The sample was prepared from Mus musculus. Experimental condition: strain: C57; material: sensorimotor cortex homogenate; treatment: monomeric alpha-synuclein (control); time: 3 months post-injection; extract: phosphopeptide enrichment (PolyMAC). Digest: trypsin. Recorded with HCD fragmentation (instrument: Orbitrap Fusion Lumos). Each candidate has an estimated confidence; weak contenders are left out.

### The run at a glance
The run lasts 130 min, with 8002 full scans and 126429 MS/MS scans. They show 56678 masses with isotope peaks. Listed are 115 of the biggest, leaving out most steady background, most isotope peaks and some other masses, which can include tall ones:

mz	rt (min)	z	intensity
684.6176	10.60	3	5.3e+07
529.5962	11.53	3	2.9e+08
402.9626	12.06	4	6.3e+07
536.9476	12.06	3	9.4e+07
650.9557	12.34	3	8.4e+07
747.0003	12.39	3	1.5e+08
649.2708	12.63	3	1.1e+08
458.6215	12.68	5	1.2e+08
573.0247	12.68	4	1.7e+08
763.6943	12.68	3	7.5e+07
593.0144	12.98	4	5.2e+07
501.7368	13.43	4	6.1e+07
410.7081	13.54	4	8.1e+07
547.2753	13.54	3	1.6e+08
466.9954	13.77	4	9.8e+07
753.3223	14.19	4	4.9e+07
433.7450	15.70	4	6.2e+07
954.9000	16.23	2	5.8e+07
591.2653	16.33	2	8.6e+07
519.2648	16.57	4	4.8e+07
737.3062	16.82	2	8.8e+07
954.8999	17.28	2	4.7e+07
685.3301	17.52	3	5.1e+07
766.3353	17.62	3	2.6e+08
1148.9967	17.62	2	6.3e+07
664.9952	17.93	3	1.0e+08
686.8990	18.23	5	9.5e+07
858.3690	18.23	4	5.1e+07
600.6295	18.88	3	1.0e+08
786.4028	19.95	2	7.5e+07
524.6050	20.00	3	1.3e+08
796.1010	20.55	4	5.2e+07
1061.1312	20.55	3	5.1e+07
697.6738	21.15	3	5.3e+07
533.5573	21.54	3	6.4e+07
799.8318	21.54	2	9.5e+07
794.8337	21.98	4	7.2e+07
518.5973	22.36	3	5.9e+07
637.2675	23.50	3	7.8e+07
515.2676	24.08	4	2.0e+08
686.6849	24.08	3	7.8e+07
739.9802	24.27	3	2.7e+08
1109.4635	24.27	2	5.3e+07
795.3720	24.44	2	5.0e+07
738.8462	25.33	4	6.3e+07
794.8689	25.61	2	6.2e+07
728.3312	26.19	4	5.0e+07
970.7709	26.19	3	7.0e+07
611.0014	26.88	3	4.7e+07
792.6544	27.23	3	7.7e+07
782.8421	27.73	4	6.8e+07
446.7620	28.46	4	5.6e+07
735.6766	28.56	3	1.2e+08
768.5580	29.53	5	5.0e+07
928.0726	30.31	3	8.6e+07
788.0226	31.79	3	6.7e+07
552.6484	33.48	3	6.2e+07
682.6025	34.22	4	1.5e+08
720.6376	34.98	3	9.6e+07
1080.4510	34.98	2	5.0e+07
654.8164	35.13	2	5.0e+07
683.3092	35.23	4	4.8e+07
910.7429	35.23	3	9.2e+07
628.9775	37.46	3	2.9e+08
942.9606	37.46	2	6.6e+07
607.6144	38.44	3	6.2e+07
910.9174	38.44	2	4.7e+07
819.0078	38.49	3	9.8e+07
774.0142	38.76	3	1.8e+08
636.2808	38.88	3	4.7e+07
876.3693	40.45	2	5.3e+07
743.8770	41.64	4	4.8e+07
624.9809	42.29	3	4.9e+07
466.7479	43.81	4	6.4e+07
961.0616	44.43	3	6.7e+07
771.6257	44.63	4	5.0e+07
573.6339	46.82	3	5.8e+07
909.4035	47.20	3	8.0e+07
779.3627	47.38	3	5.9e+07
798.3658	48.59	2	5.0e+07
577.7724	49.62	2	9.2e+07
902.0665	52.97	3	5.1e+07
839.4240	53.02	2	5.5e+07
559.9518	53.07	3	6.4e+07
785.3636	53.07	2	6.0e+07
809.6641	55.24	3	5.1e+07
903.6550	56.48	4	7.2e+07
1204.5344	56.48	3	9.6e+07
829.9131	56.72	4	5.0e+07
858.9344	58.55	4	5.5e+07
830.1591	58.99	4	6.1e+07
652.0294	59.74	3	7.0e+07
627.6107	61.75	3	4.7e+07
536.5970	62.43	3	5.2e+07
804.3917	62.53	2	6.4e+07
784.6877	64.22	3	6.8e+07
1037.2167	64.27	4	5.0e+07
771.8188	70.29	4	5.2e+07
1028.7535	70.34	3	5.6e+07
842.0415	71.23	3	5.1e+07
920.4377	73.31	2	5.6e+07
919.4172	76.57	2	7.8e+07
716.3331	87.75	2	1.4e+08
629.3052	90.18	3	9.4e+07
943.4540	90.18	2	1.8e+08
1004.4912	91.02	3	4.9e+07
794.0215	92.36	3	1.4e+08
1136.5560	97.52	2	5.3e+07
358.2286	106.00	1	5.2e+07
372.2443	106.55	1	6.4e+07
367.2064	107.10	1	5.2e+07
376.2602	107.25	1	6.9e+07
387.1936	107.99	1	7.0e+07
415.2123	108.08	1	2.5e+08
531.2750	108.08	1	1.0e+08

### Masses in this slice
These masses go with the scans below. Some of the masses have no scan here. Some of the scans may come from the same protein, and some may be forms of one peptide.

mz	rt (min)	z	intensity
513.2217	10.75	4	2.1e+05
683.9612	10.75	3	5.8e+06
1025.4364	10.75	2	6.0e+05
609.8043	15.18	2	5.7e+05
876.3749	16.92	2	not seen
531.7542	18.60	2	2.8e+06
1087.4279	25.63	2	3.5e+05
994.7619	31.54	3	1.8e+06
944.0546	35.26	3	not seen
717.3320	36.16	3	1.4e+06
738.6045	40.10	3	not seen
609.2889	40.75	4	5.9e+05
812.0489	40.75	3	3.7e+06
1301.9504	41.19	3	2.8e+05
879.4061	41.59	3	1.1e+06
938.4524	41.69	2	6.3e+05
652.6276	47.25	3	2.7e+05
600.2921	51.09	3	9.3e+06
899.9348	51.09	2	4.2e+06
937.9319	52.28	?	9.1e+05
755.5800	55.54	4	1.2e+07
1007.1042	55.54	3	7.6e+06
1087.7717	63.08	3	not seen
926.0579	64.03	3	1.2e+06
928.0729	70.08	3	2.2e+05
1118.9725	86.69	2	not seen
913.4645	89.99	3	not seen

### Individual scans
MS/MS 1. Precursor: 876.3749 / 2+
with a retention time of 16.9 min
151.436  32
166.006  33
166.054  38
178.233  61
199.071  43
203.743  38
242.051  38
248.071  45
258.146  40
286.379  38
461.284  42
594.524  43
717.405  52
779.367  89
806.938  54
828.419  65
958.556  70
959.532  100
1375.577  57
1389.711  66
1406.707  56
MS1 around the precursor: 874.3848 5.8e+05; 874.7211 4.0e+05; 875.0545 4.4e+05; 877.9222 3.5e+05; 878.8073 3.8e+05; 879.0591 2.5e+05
Call: SC[Carbamidomethyl]SS[Phospho]YELQQQGTKR (low) / SC[Carbamidomethyl]S[Phospho]SYELQQQGTKR (very low)
The doubt is over which residue is modified.
From: Muscarinic acetylcholine receptor M3 (Chrm3, Q9ERZ3)
Assignments (first sequence):
461.284	y4
717.405	y6
958.556	y8
248.071	b2
828.419	y7-NH3
1406.707	y12-H3PO4

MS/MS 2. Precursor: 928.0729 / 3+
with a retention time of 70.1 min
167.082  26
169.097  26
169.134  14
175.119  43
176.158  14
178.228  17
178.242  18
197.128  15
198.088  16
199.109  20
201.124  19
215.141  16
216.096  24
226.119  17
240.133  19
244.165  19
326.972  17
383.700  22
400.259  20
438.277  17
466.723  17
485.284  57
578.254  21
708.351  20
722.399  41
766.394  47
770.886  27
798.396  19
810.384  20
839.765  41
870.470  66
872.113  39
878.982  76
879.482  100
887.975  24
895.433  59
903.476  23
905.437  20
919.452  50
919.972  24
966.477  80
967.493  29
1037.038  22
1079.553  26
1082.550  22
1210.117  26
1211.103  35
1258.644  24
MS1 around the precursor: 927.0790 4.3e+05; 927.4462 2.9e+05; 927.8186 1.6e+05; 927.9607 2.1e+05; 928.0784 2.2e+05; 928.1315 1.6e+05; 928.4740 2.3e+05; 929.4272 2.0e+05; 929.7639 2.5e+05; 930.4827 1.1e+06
Call: TPSELHNDNFS[Phospho]LS[Phospho]TIAEGSHPNVR (very low) / TPSELHNDNFSLS[Phospho]T[Phospho]IAEGSHPNVR (very low) / TPSELHNDNFS[Phospho]LST[Phospho]IAEGSHPNVR (very low) / TPS[Phospho]ELHNDNFS[Phospho]LSTIAEGSHPNVR (very low)
The doubt is over which residue is modified.
From: Chondroitin sulfate proteoglycan 5 (Cspg5, Q71M36), if the peptide is right
Assignments (first sequence):
175.119	y1
485.284	y4
766.394	y7
383.700	y7++
895.433	y8
966.477	y9
1079.553	y10
199.109	b2
578.254	b10++

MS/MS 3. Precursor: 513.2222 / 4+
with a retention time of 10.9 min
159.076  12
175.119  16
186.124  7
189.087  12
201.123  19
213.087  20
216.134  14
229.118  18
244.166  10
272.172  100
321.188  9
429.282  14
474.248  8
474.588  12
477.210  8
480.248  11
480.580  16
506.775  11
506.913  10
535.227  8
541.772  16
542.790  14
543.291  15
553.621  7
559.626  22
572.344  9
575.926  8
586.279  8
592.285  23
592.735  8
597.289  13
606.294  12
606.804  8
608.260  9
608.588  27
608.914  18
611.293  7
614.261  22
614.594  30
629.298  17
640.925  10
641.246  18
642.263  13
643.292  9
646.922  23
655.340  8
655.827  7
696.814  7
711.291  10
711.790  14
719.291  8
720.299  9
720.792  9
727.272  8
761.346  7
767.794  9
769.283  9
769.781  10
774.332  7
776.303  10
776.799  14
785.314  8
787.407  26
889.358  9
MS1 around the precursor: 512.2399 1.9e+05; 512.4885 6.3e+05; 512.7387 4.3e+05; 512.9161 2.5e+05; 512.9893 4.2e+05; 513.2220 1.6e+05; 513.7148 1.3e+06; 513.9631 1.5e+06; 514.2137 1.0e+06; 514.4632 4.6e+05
Call: S[Phospho]NSQENVEASHPSQDGKR (low) / SNS[Phospho]QENVEASHPSQDGKR (very low)
The doubt is over which residue is modified.
From: Amyloid-beta A4 precursor protein-binding family A member 1 (Apba1, B2RUJ5)
Assignments (first sequence):
175.119	y1
787.407	y7
541.772	y10++
606.294	y11++
655.827	y12++
597.289	y11-H2O++

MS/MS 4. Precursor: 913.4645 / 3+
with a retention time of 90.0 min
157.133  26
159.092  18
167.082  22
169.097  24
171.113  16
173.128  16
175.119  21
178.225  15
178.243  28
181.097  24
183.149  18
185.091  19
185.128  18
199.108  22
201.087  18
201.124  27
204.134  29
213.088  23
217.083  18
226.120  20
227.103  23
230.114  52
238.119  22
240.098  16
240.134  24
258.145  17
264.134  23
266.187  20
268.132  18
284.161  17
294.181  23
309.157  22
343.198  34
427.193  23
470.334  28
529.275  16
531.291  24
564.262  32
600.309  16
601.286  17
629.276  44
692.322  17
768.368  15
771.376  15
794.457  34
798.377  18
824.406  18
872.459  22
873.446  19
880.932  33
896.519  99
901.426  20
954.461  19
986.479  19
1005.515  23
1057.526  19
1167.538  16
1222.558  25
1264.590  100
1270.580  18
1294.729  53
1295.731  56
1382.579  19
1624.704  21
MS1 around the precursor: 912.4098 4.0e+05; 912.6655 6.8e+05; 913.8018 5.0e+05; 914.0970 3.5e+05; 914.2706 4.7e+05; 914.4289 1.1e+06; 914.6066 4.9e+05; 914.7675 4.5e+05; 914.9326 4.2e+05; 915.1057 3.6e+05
Call: TQLWASEPGT[Phospho]PPVPTSLPSQNPILK (low) / TQLWAS[Phospho]EPGTPPVPTSLPSQNPILK (very low)
The doubt is over which residue is modified.
From: Serrate RNA effector molecule homolog (Srrt, Q99MR6)
Assignments (first sequence):
470.334	y4
896.519	y8
1294.729	y12
794.457	y15++
230.114	b2
343.198	b3
529.275	b4
600.309	b5
213.088	b2-NH3
798.377	b7-H2O
294.181	PPV internal
427.193	PSQN internal
159.092	imm(W)
1295.731	y12 M+1

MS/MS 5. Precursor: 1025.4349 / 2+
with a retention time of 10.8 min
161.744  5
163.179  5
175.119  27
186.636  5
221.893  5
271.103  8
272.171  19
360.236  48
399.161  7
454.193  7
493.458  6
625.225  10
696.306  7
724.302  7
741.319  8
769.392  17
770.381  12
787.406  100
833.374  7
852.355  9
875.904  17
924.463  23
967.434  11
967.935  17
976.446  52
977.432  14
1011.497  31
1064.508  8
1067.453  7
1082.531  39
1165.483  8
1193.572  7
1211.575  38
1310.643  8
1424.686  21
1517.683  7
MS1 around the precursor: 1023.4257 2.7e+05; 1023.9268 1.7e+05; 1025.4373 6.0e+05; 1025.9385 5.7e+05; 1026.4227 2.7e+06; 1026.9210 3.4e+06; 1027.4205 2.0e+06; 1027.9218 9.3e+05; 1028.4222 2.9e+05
Call: SNS[Phospho]QENVEASHPSQDGKR (fairly high)
From: Amyloid-beta A4 precursor protein-binding family A member 1 (Apba1, B2RUJ5)
Assignments:
175.119	y1
360.236	y3
787.406	y7
924.463	y8
1011.497	y9
1082.531	y10
1211.575	y11
1310.643	y12
1424.686	y13
769.392	y7-H2O
770.381	y7-NH3
1193.572	y11-H2O
875.904	y16-H3PO4++
271.103	b3-H3PO4
399.161	b4-H3PO4
741.319	b7-H3PO4
1165.483	b11-H3PO4
976.446	prec-H3PO4++

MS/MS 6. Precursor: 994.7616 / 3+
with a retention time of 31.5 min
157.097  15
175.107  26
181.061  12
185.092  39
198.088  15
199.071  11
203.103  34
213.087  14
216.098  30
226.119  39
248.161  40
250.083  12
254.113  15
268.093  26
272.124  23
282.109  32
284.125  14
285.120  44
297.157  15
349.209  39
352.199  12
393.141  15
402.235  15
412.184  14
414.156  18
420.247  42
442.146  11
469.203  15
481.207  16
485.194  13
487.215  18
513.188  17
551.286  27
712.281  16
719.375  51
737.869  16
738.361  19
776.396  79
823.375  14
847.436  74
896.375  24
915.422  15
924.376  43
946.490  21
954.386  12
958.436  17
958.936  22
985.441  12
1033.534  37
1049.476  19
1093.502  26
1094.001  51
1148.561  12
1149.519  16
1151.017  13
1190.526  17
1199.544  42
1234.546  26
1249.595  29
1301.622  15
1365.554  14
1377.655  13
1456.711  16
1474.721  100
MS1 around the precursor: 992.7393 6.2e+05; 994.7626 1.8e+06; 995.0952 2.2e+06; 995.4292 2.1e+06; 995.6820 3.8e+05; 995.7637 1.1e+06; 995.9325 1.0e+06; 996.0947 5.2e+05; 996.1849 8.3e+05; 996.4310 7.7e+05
Call: TTSQS[Phospho]PDAQASC[Carbamidomethyl]GHPQTDSVAGPAMATTK (medium) / TTS[Phospho]QSPDAQASC[Carbamidomethyl]GHPQTDSVAGPAMATTK (very low)
The doubt is over which residue is modified.
From: Diacylglycerol kinase eta (Dgkh, D3YXJ0)
Assignments (first sequence):
248.161	y2
349.209	y3
175.107	y3++
420.247	y4
551.286	y5
719.375	y7
776.396	y8
847.436	y9
1033.534	y11
1148.561	y12
1474.721	y15
737.869	y15++
958.436	y19++
1093.502	y22++
1151.017	y23++
1199.544	y24++
203.103	b2
402.235	y4-H2O
1456.711	y15-H2O
985.441	y20-NH3++
1049.476	y21-NH3++
1190.526	y24-H2O++
185.092	b2-H2O
272.124	b3-H2O
487.215	b5-H3PO4
198.088	SQ-H2O internal
213.087	PD internal
216.098	SQ internal
226.119	PQ internal
284.125	PDA internal
297.157	AGPA internal
412.184	PDAQ internal
958.936	y19++ M+1
1094.001	y22++ M+1

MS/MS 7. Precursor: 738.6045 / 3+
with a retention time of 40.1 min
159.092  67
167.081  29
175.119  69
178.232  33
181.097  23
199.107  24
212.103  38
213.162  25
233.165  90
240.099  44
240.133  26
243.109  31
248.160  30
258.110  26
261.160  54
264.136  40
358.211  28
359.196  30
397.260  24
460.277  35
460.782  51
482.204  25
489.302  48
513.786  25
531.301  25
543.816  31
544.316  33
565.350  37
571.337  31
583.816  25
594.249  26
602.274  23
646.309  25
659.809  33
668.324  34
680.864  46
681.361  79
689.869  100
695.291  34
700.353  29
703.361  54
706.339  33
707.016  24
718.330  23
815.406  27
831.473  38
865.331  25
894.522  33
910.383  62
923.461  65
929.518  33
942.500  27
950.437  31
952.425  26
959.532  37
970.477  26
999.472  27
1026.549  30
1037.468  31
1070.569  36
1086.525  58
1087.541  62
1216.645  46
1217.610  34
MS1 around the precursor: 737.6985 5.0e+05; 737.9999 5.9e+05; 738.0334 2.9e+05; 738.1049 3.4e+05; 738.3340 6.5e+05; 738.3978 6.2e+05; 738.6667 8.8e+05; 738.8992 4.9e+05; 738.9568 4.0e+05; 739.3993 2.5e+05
Call: no confident match

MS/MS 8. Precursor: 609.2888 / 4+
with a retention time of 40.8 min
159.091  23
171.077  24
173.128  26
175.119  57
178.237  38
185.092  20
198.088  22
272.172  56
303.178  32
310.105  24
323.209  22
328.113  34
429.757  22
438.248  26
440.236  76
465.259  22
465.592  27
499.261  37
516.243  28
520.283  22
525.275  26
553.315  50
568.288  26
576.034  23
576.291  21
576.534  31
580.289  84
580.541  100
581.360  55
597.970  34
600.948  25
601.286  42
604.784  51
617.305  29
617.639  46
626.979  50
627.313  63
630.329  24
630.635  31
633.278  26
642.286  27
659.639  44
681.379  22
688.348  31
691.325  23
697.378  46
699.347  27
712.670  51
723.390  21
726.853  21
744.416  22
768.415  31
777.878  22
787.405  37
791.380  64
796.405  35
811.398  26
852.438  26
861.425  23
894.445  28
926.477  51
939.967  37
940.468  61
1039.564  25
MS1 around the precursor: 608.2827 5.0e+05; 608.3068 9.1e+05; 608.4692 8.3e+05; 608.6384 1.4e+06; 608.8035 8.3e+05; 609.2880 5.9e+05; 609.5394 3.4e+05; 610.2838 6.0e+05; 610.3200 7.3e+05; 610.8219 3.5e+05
Call: QSELSAEES[Phospho]PEKLGTSQLHQR (fairly high) / QSELS[Phospho]AEESPEKLGTSQLHQR (very low)
The doubt is over which residue is modified.
From: Coiled-coil domain-containing protein 93 (Ccdc93, Q7TQK5)
Assignments (first sequence):
175.119	y1
303.178	y2
440.236	y3
553.315	y4
681.379	y5
768.415	y6
926.477	y8
1039.564	y9
520.283	y9++
697.378	y12++
465.259	y12+++
630.635	y16+++
659.639	y17+++
852.438	y7-NH3
796.405	y14-H3PO4++
939.967	y17-H3PO4++
198.088	b2-H2O
328.113	b3-NH3
604.784	prec-H2O++++
465.592	y12+++ M+1
940.468	y17-H3PO4++ M+1

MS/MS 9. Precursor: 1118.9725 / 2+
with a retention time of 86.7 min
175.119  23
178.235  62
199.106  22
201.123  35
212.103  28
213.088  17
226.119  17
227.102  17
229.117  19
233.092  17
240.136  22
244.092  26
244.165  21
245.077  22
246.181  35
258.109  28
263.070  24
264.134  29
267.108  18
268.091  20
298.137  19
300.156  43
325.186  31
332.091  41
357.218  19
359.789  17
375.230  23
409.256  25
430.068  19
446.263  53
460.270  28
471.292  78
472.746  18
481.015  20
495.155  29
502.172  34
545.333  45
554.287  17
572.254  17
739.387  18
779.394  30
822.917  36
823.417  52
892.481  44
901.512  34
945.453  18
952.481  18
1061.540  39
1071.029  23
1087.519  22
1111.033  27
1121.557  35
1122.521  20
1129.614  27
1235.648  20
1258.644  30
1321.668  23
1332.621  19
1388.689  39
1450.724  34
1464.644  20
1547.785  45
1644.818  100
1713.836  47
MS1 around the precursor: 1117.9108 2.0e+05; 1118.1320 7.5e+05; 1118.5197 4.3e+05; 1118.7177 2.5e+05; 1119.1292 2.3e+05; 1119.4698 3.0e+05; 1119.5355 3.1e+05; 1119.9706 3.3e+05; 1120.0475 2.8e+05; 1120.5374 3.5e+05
Call: M[Oxidation]DS[Phospho]YEQEEDIDQIVAEVK (fairly high)
From: Amyloid-beta A4 precursor protein-binding family A member 1 (Apba1, B2RUJ5)
Assignments:
246.181	y2
375.230	y3
446.263	y4
545.333	y5
901.512	y8
1129.614	y10
1258.644	y11
1644.818	y14
822.917	y14++
263.070	b2
430.068	b3
357.218	y3-H2O
332.091	b3-H3PO4
495.155	b4-H3PO4
300.156	VAE internal
823.417	y14++ M+1

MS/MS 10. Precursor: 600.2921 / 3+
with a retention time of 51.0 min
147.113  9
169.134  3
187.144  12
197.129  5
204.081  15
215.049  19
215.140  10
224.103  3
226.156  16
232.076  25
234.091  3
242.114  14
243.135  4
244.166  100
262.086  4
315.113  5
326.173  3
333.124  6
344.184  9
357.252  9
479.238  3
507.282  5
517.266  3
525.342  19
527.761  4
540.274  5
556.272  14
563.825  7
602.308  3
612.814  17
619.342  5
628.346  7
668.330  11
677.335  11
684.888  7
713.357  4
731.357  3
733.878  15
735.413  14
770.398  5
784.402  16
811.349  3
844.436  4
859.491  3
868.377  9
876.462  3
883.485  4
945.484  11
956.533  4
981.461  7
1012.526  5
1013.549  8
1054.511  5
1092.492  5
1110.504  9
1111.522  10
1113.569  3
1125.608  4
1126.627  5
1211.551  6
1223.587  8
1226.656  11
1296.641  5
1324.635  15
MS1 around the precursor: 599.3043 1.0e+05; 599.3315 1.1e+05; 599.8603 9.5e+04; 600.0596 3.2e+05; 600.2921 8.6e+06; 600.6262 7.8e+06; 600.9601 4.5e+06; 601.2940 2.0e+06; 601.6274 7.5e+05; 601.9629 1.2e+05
Call: AC[Carbamidomethyl]TLELGPHQS[Phospho]PALPK (high)
From: FERM, ARHGEF and pleckstrin domain-containing protein 1 (Farp1, F8VPU2)
Assignments:
147.113	y1
244.166	y2
357.252	y3
525.342	y5
479.238	y8++
1054.511	y9
527.761	y9++
556.272	y10++
612.814	y11++
677.335	y12++
733.878	y13++
784.402	y14++
232.076	b2
333.124	b3
226.156	y2-H2O
859.491	y8-H3PO4
956.533	y9-H3PO4
1013.549	y10-H3PO4
507.282	y10-H3PO4++
563.825	y11-H3PO4++
628.346	y12-H3PO4++
668.330	y12-H2O++
684.888	y13-H3PO4++
735.413	y14-H3PO4++
315.113	b3-H2O
204.081	a2
187.144	TL-CO internal
197.129	TL-H2O internal
215.140	TL internal
234.091	C[Carbamidomethyl]T-CO internal
243.135	LE internal
262.086	C[Carbamidomethyl]T internal
326.173	TLE-H2O internal
344.184	TLE internal

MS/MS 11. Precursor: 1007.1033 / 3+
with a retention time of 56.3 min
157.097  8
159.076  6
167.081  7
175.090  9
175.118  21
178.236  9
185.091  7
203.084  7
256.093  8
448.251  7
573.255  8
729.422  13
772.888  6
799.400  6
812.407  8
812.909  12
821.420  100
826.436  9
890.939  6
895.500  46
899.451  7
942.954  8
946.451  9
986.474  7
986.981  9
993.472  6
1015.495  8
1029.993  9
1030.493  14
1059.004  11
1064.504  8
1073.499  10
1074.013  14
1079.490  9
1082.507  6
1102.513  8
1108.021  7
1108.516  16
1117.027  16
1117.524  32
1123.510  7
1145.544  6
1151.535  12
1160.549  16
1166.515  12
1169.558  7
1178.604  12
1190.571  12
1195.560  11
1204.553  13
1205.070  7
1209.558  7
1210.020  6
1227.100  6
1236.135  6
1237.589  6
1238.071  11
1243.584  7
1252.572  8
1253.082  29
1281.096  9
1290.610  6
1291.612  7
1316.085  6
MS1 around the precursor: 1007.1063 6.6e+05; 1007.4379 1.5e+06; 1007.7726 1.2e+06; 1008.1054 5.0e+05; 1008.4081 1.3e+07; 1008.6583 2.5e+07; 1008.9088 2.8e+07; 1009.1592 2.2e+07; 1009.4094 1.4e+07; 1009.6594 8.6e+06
Call: ASDSGPSSSSSSSSS[Phospho]PPRTPFPYITC[Carbamidomethyl]HR (medium) / ASDSGPSSSSSSSS[Phospho]SPPRTPFPYITC[Carbamidomethyl]HR (very low) / ASDSGPSSSSSSS[Phospho]SSPPRTPFPYITC[Carbamidomethyl]HR (very low)
The doubt is over which residue is modified.
From: Drebrin (Dbn1, Q9QXS6)
Assignments (first sequence):
175.118	y1
573.255	y4
946.451	y7
1190.571	y9
1291.612	y10
772.888	y12++
821.420	y13++
159.076	b2
812.407	y13-H2O++
812.909	y13-NH3++
899.451	y15-H3PO4++
942.954	y16-H3PO4++
986.474	y17-H3PO4++
1029.993	y18-H3PO4++
1073.499	y19-H3PO4++
1117.027	y20-H3PO4++
1160.549	y21-H3PO4++
1252.572	y23-H3PO4++
1281.096	y24-H3PO4++
256.093	b3-H2O
986.981	y17-H3PO4++ M+1
1030.493	y18-H3PO4++ M+1
1117.524	y20-H3PO4++ M+1

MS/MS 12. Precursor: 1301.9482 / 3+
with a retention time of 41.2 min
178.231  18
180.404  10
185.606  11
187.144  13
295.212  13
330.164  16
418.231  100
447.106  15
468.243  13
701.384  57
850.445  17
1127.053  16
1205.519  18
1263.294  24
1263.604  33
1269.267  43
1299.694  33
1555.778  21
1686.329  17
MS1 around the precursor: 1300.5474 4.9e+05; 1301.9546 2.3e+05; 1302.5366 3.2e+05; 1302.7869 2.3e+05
Call: TIDLGAAAHYTGDKAS[Phospho]PDQNASTHTPQSSAKPSVPSSK picked at isotope +1 (very low) / TIDLGAAAHYTGDKASPDQNASTHT[Phospho]PQSSAKPSVPSSK picked at isotope +1 (very low) / TIDLGAAAHYTGDKASPDQNAS[Phospho]THTPQSSAKPSVPSSK picked at isotope +1 (very low)
The doubt is over which residue is modified.
From: Clathrin interactor 1 (Clint1, Q99KN9), if the peptide is right
Assignments (first sequence):
418.231	y4
701.384	y7
1299.694	y13
330.164	b3
850.445	b9
187.144	a2

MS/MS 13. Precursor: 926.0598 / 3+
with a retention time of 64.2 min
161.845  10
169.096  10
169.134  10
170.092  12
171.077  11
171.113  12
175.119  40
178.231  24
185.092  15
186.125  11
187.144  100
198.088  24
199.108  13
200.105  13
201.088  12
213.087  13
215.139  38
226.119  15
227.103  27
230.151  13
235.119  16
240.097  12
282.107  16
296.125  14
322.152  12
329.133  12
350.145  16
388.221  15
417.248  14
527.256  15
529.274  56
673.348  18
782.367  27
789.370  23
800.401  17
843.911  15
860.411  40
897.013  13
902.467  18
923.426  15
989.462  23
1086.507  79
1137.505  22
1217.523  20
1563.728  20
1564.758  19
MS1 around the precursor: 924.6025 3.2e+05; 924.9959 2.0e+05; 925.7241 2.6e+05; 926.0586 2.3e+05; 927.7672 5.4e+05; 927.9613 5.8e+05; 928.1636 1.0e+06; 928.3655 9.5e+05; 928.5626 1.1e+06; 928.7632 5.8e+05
Call: QSMSS[Phospho]QSLDKAAEDMPEAEQDLER picked at isotope +1 (very low) / QSMSSQS[Phospho]LDKAAEDMPEAEQDLER picked at isotope +1 (very low) / QS[Phospho]MSSQSLDKAAEDMPEAEQDLER picked at isotope +1 (very low) / QSMS[Phospho]SQSLDKAAEDMPEAEQDLER picked at isotope +1 (very low)
The doubt is over which residue is modified.
From: Amyloid-beta A4 precursor protein-binding family A member 1 (Apba1, B2RUJ5)
Assignments (first sequence):
175.119	y1
417.248	y3
789.370	y6
860.411	y7
989.462	y8
1086.507	y9
1217.523	y10
322.152	y5-NH3++
198.088	b2-H2O
329.133	b3-H2O

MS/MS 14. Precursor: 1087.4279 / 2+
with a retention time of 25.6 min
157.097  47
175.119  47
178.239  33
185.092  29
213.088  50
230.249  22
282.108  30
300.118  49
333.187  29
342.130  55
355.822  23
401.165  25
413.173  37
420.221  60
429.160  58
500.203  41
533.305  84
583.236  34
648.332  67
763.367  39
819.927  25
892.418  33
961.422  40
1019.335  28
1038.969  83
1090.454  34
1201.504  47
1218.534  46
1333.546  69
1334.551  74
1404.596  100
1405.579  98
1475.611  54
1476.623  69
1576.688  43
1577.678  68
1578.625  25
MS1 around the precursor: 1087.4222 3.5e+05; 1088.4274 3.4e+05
Call: SPDEATAADQES[Phospho]EDDLSASR (high)
From: FERM, ARHGEF and pleckstrin domain-containing protein 1 (Farp1, F8VPU2)
Assignments:
175.119	y1
333.187	y3
420.221	y4
533.305	y5
648.332	y6
763.367	y7
892.418	y8
185.092	b2
300.118	b3
429.160	b4
500.203	b5
961.422	y9-H3PO4
1090.454	y10-H3PO4
1218.534	y11-H3PO4
1333.546	y12-H3PO4
1404.596	y13-H3PO4
1475.611	y14-H3PO4
1576.688	y15-H3PO4
282.108	b3-H2O
583.236	b6-H2O
157.097	a2
401.165	a4
213.088	PD internal
342.130	PDE internal
1334.551	y12-H3PO4 M+1
1476.623	y14-H3PO4 M+1
1577.678	y15-H3PO4 M+1

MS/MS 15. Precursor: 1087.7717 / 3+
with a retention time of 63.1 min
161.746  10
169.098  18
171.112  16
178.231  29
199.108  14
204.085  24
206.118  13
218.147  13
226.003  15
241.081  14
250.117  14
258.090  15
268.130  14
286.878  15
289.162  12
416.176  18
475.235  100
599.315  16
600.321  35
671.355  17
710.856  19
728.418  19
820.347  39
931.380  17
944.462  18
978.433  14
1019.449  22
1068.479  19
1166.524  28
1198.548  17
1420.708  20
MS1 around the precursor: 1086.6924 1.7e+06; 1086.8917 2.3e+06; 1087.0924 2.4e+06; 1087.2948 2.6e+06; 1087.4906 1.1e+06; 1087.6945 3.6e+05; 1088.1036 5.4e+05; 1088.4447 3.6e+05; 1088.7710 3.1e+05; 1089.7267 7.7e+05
Call: EGTQQAS[Phospho]EGYFSQSQEEEFAQSEEPC[Carbamidomethyl]AK (very low) / EGTQQASEGYFS[Phospho]QSQEEEFAQSEEPC[Carbamidomethyl]AK (very low) / EGTQQASEGYFSQS[Phospho]QEEEFAQSEEPC[Carbamidomethyl]AK (very low) / EGTQQASEGY[Phospho]FSQSQEEEFAQSEEPC[Carbamidomethyl]AK (very low)
The doubt is over which residue is modified.
From: a variant or close relative of Drebrin (Dbn1, Q9QXS6), if the peptide is right
Assignments (first sequence):
218.147	y2
475.235	y4
820.347	y7
1019.449	y9
1166.524	y10
416.176	b4
931.380	y8-NH3

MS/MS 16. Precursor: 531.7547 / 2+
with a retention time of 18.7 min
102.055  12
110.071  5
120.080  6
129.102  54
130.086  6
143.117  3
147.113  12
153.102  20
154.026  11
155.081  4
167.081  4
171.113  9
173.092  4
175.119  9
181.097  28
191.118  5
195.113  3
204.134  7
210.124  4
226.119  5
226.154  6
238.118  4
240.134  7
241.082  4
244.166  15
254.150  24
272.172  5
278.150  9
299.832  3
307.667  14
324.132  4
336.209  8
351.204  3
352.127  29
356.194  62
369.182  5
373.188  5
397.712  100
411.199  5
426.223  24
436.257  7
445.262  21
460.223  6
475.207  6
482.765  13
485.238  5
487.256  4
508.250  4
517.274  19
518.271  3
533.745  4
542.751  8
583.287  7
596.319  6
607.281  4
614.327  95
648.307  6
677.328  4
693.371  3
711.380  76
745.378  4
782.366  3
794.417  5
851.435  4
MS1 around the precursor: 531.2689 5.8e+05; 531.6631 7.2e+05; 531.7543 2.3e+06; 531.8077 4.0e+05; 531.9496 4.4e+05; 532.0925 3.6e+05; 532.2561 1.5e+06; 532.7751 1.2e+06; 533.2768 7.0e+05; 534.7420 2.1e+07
Call: LGT[Phospho]PPGGGAAGK (high)
From: Potassium/sodium hyperpolarization-activated cyclic nucleotide-gated channel 1 (Hcn1, O88704)
Assignments:
147.113	y1
204.134	y2
517.274	y7
614.327	y8
307.667	y8++
711.380	y9
356.194	y9++
475.207	y11++
171.113	b2
352.127	b3
129.102	y1-H2O
130.086	y1-NH3
794.417	y10-H3PO4
397.712	y10-H3PO4++
851.435	y11-H3PO4
426.223	y11-H3PO4++
153.102	b2-H2O
254.150	b3-H3PO4
351.204	b4-H3PO4
143.117	a2
324.132	a3
482.765	prec-H3PO4++
155.081	PG internal
195.113	PP internal
411.199	PGGGAA internal

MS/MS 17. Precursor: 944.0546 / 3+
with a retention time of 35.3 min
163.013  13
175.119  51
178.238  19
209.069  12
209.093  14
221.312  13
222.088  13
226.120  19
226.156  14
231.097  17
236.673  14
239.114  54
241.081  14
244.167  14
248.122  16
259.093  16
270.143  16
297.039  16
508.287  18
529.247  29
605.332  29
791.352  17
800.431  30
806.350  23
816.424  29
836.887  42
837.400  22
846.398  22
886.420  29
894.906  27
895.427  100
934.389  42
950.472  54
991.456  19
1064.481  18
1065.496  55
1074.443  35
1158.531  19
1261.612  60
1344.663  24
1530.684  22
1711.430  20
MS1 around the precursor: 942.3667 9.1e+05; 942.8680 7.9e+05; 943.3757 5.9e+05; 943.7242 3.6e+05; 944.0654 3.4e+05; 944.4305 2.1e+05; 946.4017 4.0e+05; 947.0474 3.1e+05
Call: unassigned

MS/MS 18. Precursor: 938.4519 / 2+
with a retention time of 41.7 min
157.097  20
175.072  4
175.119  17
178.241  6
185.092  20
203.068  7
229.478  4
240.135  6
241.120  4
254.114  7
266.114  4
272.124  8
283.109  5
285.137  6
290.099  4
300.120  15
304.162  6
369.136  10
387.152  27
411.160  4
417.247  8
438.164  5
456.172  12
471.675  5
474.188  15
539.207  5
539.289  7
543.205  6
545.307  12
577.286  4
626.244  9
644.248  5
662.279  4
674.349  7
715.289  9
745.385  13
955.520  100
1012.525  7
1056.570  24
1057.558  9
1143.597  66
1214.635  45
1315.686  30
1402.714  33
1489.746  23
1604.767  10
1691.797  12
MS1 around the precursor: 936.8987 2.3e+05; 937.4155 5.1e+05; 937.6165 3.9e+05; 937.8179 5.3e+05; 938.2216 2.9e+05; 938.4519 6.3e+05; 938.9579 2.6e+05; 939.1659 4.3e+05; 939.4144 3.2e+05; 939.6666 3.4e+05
Call: SPSDSSTASTPIAEQIER (high)
From: Drebrin (Dbn1, Q9QXS6)
Assignments:
175.119	y1
304.162	y2
417.247	y3
545.307	y4
674.349	y5
745.385	y6
955.520	y8
1056.570	y9
1143.597	y10
1214.635	y11
1315.686	y12
1402.714	y13
1489.746	y14
1604.767	y15
1691.797	y16
185.092	b2
272.124	b3
387.152	b4
474.188	b5
254.114	b3-H2O
369.136	b4-H2O
456.172	b5-H2O
543.205	b6-H2O
644.248	b7-H2O
715.289	b8-H2O
157.097	a2
175.072	SS internal
203.068	SD internal
290.099	SDS internal
300.120	PSD internal

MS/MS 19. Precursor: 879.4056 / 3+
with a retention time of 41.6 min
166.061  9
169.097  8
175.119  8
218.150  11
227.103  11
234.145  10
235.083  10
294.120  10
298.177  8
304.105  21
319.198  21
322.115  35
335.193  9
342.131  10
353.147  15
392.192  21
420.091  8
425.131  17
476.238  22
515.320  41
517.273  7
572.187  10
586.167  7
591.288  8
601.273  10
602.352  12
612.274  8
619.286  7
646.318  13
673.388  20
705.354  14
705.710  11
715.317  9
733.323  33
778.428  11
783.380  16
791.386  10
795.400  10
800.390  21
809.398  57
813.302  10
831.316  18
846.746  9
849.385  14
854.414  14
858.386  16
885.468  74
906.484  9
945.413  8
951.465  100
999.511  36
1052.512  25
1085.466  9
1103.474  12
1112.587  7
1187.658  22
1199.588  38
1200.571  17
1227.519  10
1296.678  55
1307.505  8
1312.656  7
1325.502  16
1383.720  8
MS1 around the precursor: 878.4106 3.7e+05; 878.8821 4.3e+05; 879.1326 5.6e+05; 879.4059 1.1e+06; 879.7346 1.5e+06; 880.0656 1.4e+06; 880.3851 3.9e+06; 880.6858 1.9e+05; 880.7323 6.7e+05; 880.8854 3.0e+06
Call: NSSPRS[Phospho]PTNSSEIFTPAHEENVR (very low) / NSS[Phospho]PRSPTNSSEIFTPAHEENVR (very low) / NSSPRSPTNS[Phospho]SEIFTPAHEENVR (very low) / NSSPRSPT[Phospho]NSSEIFTPAHEENVR (very low)
The doubt is over which residue is modified.
From: Mapk-regulated corepressor-interacting protein 1 (Mcrip1, Q3UGS4), if the peptide is right
Assignments (first sequence):
175.119	y1
517.273	y4
646.318	y5
783.380	y6
392.192	y6++
854.414	y7
951.465	y8
476.238	y8++
1052.512	y9
1199.588	y10
1312.656	y11
591.288	y10-H2O++
809.398	b8-H3PO4
1307.505	b12-NH3
846.746	prec-H3PO4+++

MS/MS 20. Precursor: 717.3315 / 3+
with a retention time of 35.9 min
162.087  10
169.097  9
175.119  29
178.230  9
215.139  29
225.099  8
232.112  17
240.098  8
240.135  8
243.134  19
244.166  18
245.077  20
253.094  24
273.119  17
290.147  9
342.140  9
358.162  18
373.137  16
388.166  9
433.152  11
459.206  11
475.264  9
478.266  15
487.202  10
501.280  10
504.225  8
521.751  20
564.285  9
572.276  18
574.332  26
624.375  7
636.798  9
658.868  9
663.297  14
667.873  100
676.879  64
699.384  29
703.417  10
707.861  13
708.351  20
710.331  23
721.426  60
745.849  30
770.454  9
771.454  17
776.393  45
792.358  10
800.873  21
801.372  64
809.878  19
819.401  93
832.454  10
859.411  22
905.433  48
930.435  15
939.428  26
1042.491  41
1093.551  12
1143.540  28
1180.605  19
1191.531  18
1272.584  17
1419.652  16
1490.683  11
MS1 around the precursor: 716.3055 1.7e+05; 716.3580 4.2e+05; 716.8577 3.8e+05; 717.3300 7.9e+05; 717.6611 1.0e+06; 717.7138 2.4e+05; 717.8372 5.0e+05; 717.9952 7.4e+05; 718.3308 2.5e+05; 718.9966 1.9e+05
Call: SGQC[Carbamidomethyl]VQAFETHESDVNSVR (fairly high)
From: Guanine nucleotide-binding protein subunit beta-5 (Gnb5, P62881)
Assignments:
175.119	y1
475.264	y4
574.332	y5
776.393	y7
905.433	y8
1042.491	y9
521.751	y9++
1143.540	y10
572.276	y10++
1272.584	y11
636.798	y11++
1419.652	y12
710.331	y12++
1490.683	y13
745.849	y13++
809.878	y14++
859.411	y15++
939.428	y16++
273.119	b3
433.152	b4
800.873	y14-H2O++
801.372	y14-NH3++
388.166	QC[Carbamidomethyl]V internal
459.206	C[Carbamidomethyl]VQA internal

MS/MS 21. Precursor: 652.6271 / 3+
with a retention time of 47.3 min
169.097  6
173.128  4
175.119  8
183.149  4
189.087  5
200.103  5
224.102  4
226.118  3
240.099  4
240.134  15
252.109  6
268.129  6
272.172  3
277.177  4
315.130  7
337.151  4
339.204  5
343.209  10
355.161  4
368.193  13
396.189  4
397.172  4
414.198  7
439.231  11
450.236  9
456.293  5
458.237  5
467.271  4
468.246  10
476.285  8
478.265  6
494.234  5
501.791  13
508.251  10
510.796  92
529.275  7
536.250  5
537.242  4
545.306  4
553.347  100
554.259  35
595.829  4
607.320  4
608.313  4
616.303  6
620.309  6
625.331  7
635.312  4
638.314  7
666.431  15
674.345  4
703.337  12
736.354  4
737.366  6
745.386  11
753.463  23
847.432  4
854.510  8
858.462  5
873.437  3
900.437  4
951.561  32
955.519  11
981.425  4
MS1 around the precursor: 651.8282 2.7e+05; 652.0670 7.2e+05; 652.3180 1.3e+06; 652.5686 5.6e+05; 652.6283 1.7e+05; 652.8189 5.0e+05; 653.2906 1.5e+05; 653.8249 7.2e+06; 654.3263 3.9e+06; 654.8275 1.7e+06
Call: S[Phospho]PSDSSTASTPIAEQIER (low) / SPSDSSTAS[Phospho]TPIAEQIER (very low) / SPSDSSTAST[Phospho]PIAEQIER (very low) / SPSDSS[Phospho]TASTPIAEQIER (very low)
The doubt is over which residue is modified.
From: Drebrin (Dbn1, Q9QXS6), if the peptide is right
Assignments (first sequence):
175.119	y1
545.306	y4
674.345	y5
745.386	y6
858.462	y7
955.519	y8
478.265	y8++

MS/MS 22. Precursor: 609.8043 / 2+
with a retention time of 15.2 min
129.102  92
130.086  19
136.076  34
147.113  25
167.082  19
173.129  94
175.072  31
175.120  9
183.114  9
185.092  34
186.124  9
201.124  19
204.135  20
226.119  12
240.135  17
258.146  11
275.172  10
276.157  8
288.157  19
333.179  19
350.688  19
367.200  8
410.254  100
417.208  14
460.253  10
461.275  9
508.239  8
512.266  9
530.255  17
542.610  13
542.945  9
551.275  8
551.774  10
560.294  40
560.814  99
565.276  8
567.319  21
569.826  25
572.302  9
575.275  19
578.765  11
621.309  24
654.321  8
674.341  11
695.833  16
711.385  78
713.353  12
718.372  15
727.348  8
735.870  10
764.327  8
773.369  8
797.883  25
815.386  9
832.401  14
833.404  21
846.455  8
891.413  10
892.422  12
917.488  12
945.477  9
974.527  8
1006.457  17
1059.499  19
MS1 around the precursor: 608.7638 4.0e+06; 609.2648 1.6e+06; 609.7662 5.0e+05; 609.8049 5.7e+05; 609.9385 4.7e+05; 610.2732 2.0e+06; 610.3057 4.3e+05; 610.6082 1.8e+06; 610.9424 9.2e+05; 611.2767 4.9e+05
Compared with scan 16, this peptide measures about 156.10 Da heavier. Shared peaks include that scan's y1, y2 and y9.
Call: RLGT[Phospho]PPGGGAAGK (fairly high)
From: Potassium/sodium hyperpolarization-activated cyclic nucleotide-gated channel 1 (Hcn1, O88704)
Assignments:
147.113	y1
204.135	y2
275.172	y3
460.253	y6
711.385	y9
508.239	b11++
129.102	y1-H2O
130.086	y1-NH3
186.124	y2-H2O
258.146	y3-NH3
410.254	b4-H3PO4
846.455	b10-H3PO4
917.488	b11-H3PO4
974.527	b12-H3PO4
560.814	prec-H3PO4++

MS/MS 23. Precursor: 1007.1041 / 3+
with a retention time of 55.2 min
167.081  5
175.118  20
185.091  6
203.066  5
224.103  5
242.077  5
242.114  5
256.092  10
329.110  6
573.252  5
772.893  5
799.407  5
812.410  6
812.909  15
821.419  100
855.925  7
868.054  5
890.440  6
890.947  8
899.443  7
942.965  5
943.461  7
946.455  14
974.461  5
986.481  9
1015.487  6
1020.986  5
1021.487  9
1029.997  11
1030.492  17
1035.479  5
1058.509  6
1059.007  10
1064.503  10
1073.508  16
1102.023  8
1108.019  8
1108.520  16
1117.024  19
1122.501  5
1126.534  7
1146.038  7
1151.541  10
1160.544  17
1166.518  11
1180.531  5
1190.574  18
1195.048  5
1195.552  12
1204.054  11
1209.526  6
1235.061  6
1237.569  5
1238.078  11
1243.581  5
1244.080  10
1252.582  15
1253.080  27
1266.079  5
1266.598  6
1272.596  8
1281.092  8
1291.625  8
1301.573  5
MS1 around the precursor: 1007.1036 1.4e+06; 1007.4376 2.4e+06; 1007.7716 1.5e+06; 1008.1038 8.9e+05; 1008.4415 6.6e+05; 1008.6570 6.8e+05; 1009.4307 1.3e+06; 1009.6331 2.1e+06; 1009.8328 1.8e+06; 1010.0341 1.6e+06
Call: ASDSGPSSSSSSSSS[Phospho]PPRTPFPYITC[Carbamidomethyl]HR (fairly high)
From: Drebrin (Dbn1, Q9QXS6)
Assignments:
175.118	y1
573.252	y4
946.455	y7
1190.574	y9
1291.625	y10
772.893	y12++
821.419	y13++
1035.479	y17++
1122.501	y19++
1209.526	y21++
1301.573	y23++
812.410	y13-H2O++
812.909	y13-NH3++
855.925	y14-H3PO4++
899.443	y15-H3PO4++
942.965	y16-H3PO4++
986.481	y17-H3PO4++
1029.997	y18-H3PO4++
1073.508	y19-H3PO4++
1117.024	y20-H3PO4++
1160.544	y21-H3PO4++
1204.054	y22-H3PO4++
1252.582	y23-H3PO4++
1281.092	y24-H3PO4++
256.092	b3-H2O
167.081	PS-H2O internal
185.091	PS internal
203.066	SD internal
224.103	SGP-H2O internal
242.114	SGP internal
943.461	y16-H3PO4++ M+1
1030.492	y18-H3PO4++ M+1
1253.080	y23-H3PO4++ M+1

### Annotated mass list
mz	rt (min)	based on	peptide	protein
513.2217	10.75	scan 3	S[Phospho]NSQENVEASHPSQDGKR (site uncertain)	Apba1
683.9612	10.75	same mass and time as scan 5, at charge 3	SNS[Phospho]QENVEASHPSQDGKR	Apba1
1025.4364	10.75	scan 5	SNS[Phospho]QENVEASHPSQDGKR	Apba1
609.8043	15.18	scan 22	RLGT[Phospho]PPGGGAAGK	Hcn1
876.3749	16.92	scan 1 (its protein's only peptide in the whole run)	SC[Carbamidomethyl]SS[Phospho]YELQQQGTKR (site uncertain)	Chrm3 (rests on one peptide)
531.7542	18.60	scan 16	LGT[Phospho]PPGGGAAGK	Hcn1
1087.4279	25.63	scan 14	SPDEATAADQES[Phospho]EDDLSASR	Farp1
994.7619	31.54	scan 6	TTSQS[Phospho]PDAQASC[Carbamidomethyl]GHPQTDSVAGPAMATTK (site uncertain)	Dgkh
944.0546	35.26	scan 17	not assigned	-
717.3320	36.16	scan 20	SGQC[Carbamidomethyl]VQAFETHESDVNSVR	Gnb5
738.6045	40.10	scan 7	not assigned	-
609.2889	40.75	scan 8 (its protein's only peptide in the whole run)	QSELSAEES[Phospho]PEKLGTSQLHQR (site uncertain)	Ccdc93 (rests on one peptide)
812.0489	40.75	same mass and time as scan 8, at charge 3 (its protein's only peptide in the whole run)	QSELSAEES[Phospho]PEKLGTSQLHQR (site uncertain)	Ccdc93 (rests on one peptide)
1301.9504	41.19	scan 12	TIDLGAAAHYTGDKAS[Phospho]PDQNASTHTPQSSAKPSVPSSK picked at isotope +1 (only a guess)	Clint1, if the peptide is right
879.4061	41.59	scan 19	NSSPRS[Phospho]PTNSSEIFTPAHEENVR (only a guess)	Mcrip1, if the peptide is right
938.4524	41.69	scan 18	SPSDSSTASTPIAEQIER	Dbn1
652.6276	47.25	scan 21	S[Phospho]PSDSSTASTPIAEQIER (only a guess)	Dbn1, if the peptide is right
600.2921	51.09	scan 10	AC[Carbamidomethyl]TLELGPHQS[Phospho]PALPK	Farp1
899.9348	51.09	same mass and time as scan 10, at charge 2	AC[Carbamidomethyl]TLELGPHQS[Phospho]PALPK	Farp1
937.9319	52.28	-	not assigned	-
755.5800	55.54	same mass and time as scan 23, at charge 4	ASDSGPSSSSSSSSS[Phospho]PPRTPFPYITC[Carbamidomethyl]HR	Dbn1
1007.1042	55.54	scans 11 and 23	ASDSGPSSSSSSSSS[Phospho]PPRTPFPYITC[Carbamidomethyl]HR	Dbn1
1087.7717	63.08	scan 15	EGTQQAS[Phospho]EGYFSQSQEEEFAQSEEPC[Carbamidomethyl]AK (only a guess)	a variant or close relative of Dbn1, if the peptide is right
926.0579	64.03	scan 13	QSMSS[Phospho]QSLDKAAEDMPEAEQDLER picked at isotope +1 (site uncertain)	Apba1
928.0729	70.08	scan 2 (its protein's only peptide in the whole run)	TPSELHNDNFS[Phospho]LS[Phospho]TIAEGSHPNVR (only a guess)	Cspg5, if the peptide is right (rests on one peptide)
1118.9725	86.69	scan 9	M[Oxidation]DS[Phospho]YEQEEDIDQIVAEVK	Apba1
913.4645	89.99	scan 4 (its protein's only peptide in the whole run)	TQLWASEPGT[Phospho]PPVPTSLPSQNPILK (site uncertain)	Srrt (rests on one peptide)

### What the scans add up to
- Scans 3, 5, 9 and 13: 3 peptides of Amyloid-beta A4 precursor protein-binding family A member 1 (Apba1, B2RUJ5). These scans cover residues 265-306 and 571-588 of its 842 residues.
- Scans 10 and 14: 2 peptides of FERM, ARHGEF and pleckstrin domain-containing protein 1 (Farp1, F8VPU2). These scans cover residues 417-432 and 881-900 of its 1048 residues.
- Scans 11, 18 and 23: 2 peptides of Drebrin (Dbn1, Q9QXS6). These scans cover residues 330-357 and 385-402 of its 706 residues. Scans 15 and 21 may belong here too.
- Scans 16 and 22: 2 peptides of Potassium/sodium hyperpolarization-activated cyclic nucleotide-gated channel 1 (Hcn1, O88704). These scans cover residues 36-48 of its 910 residues.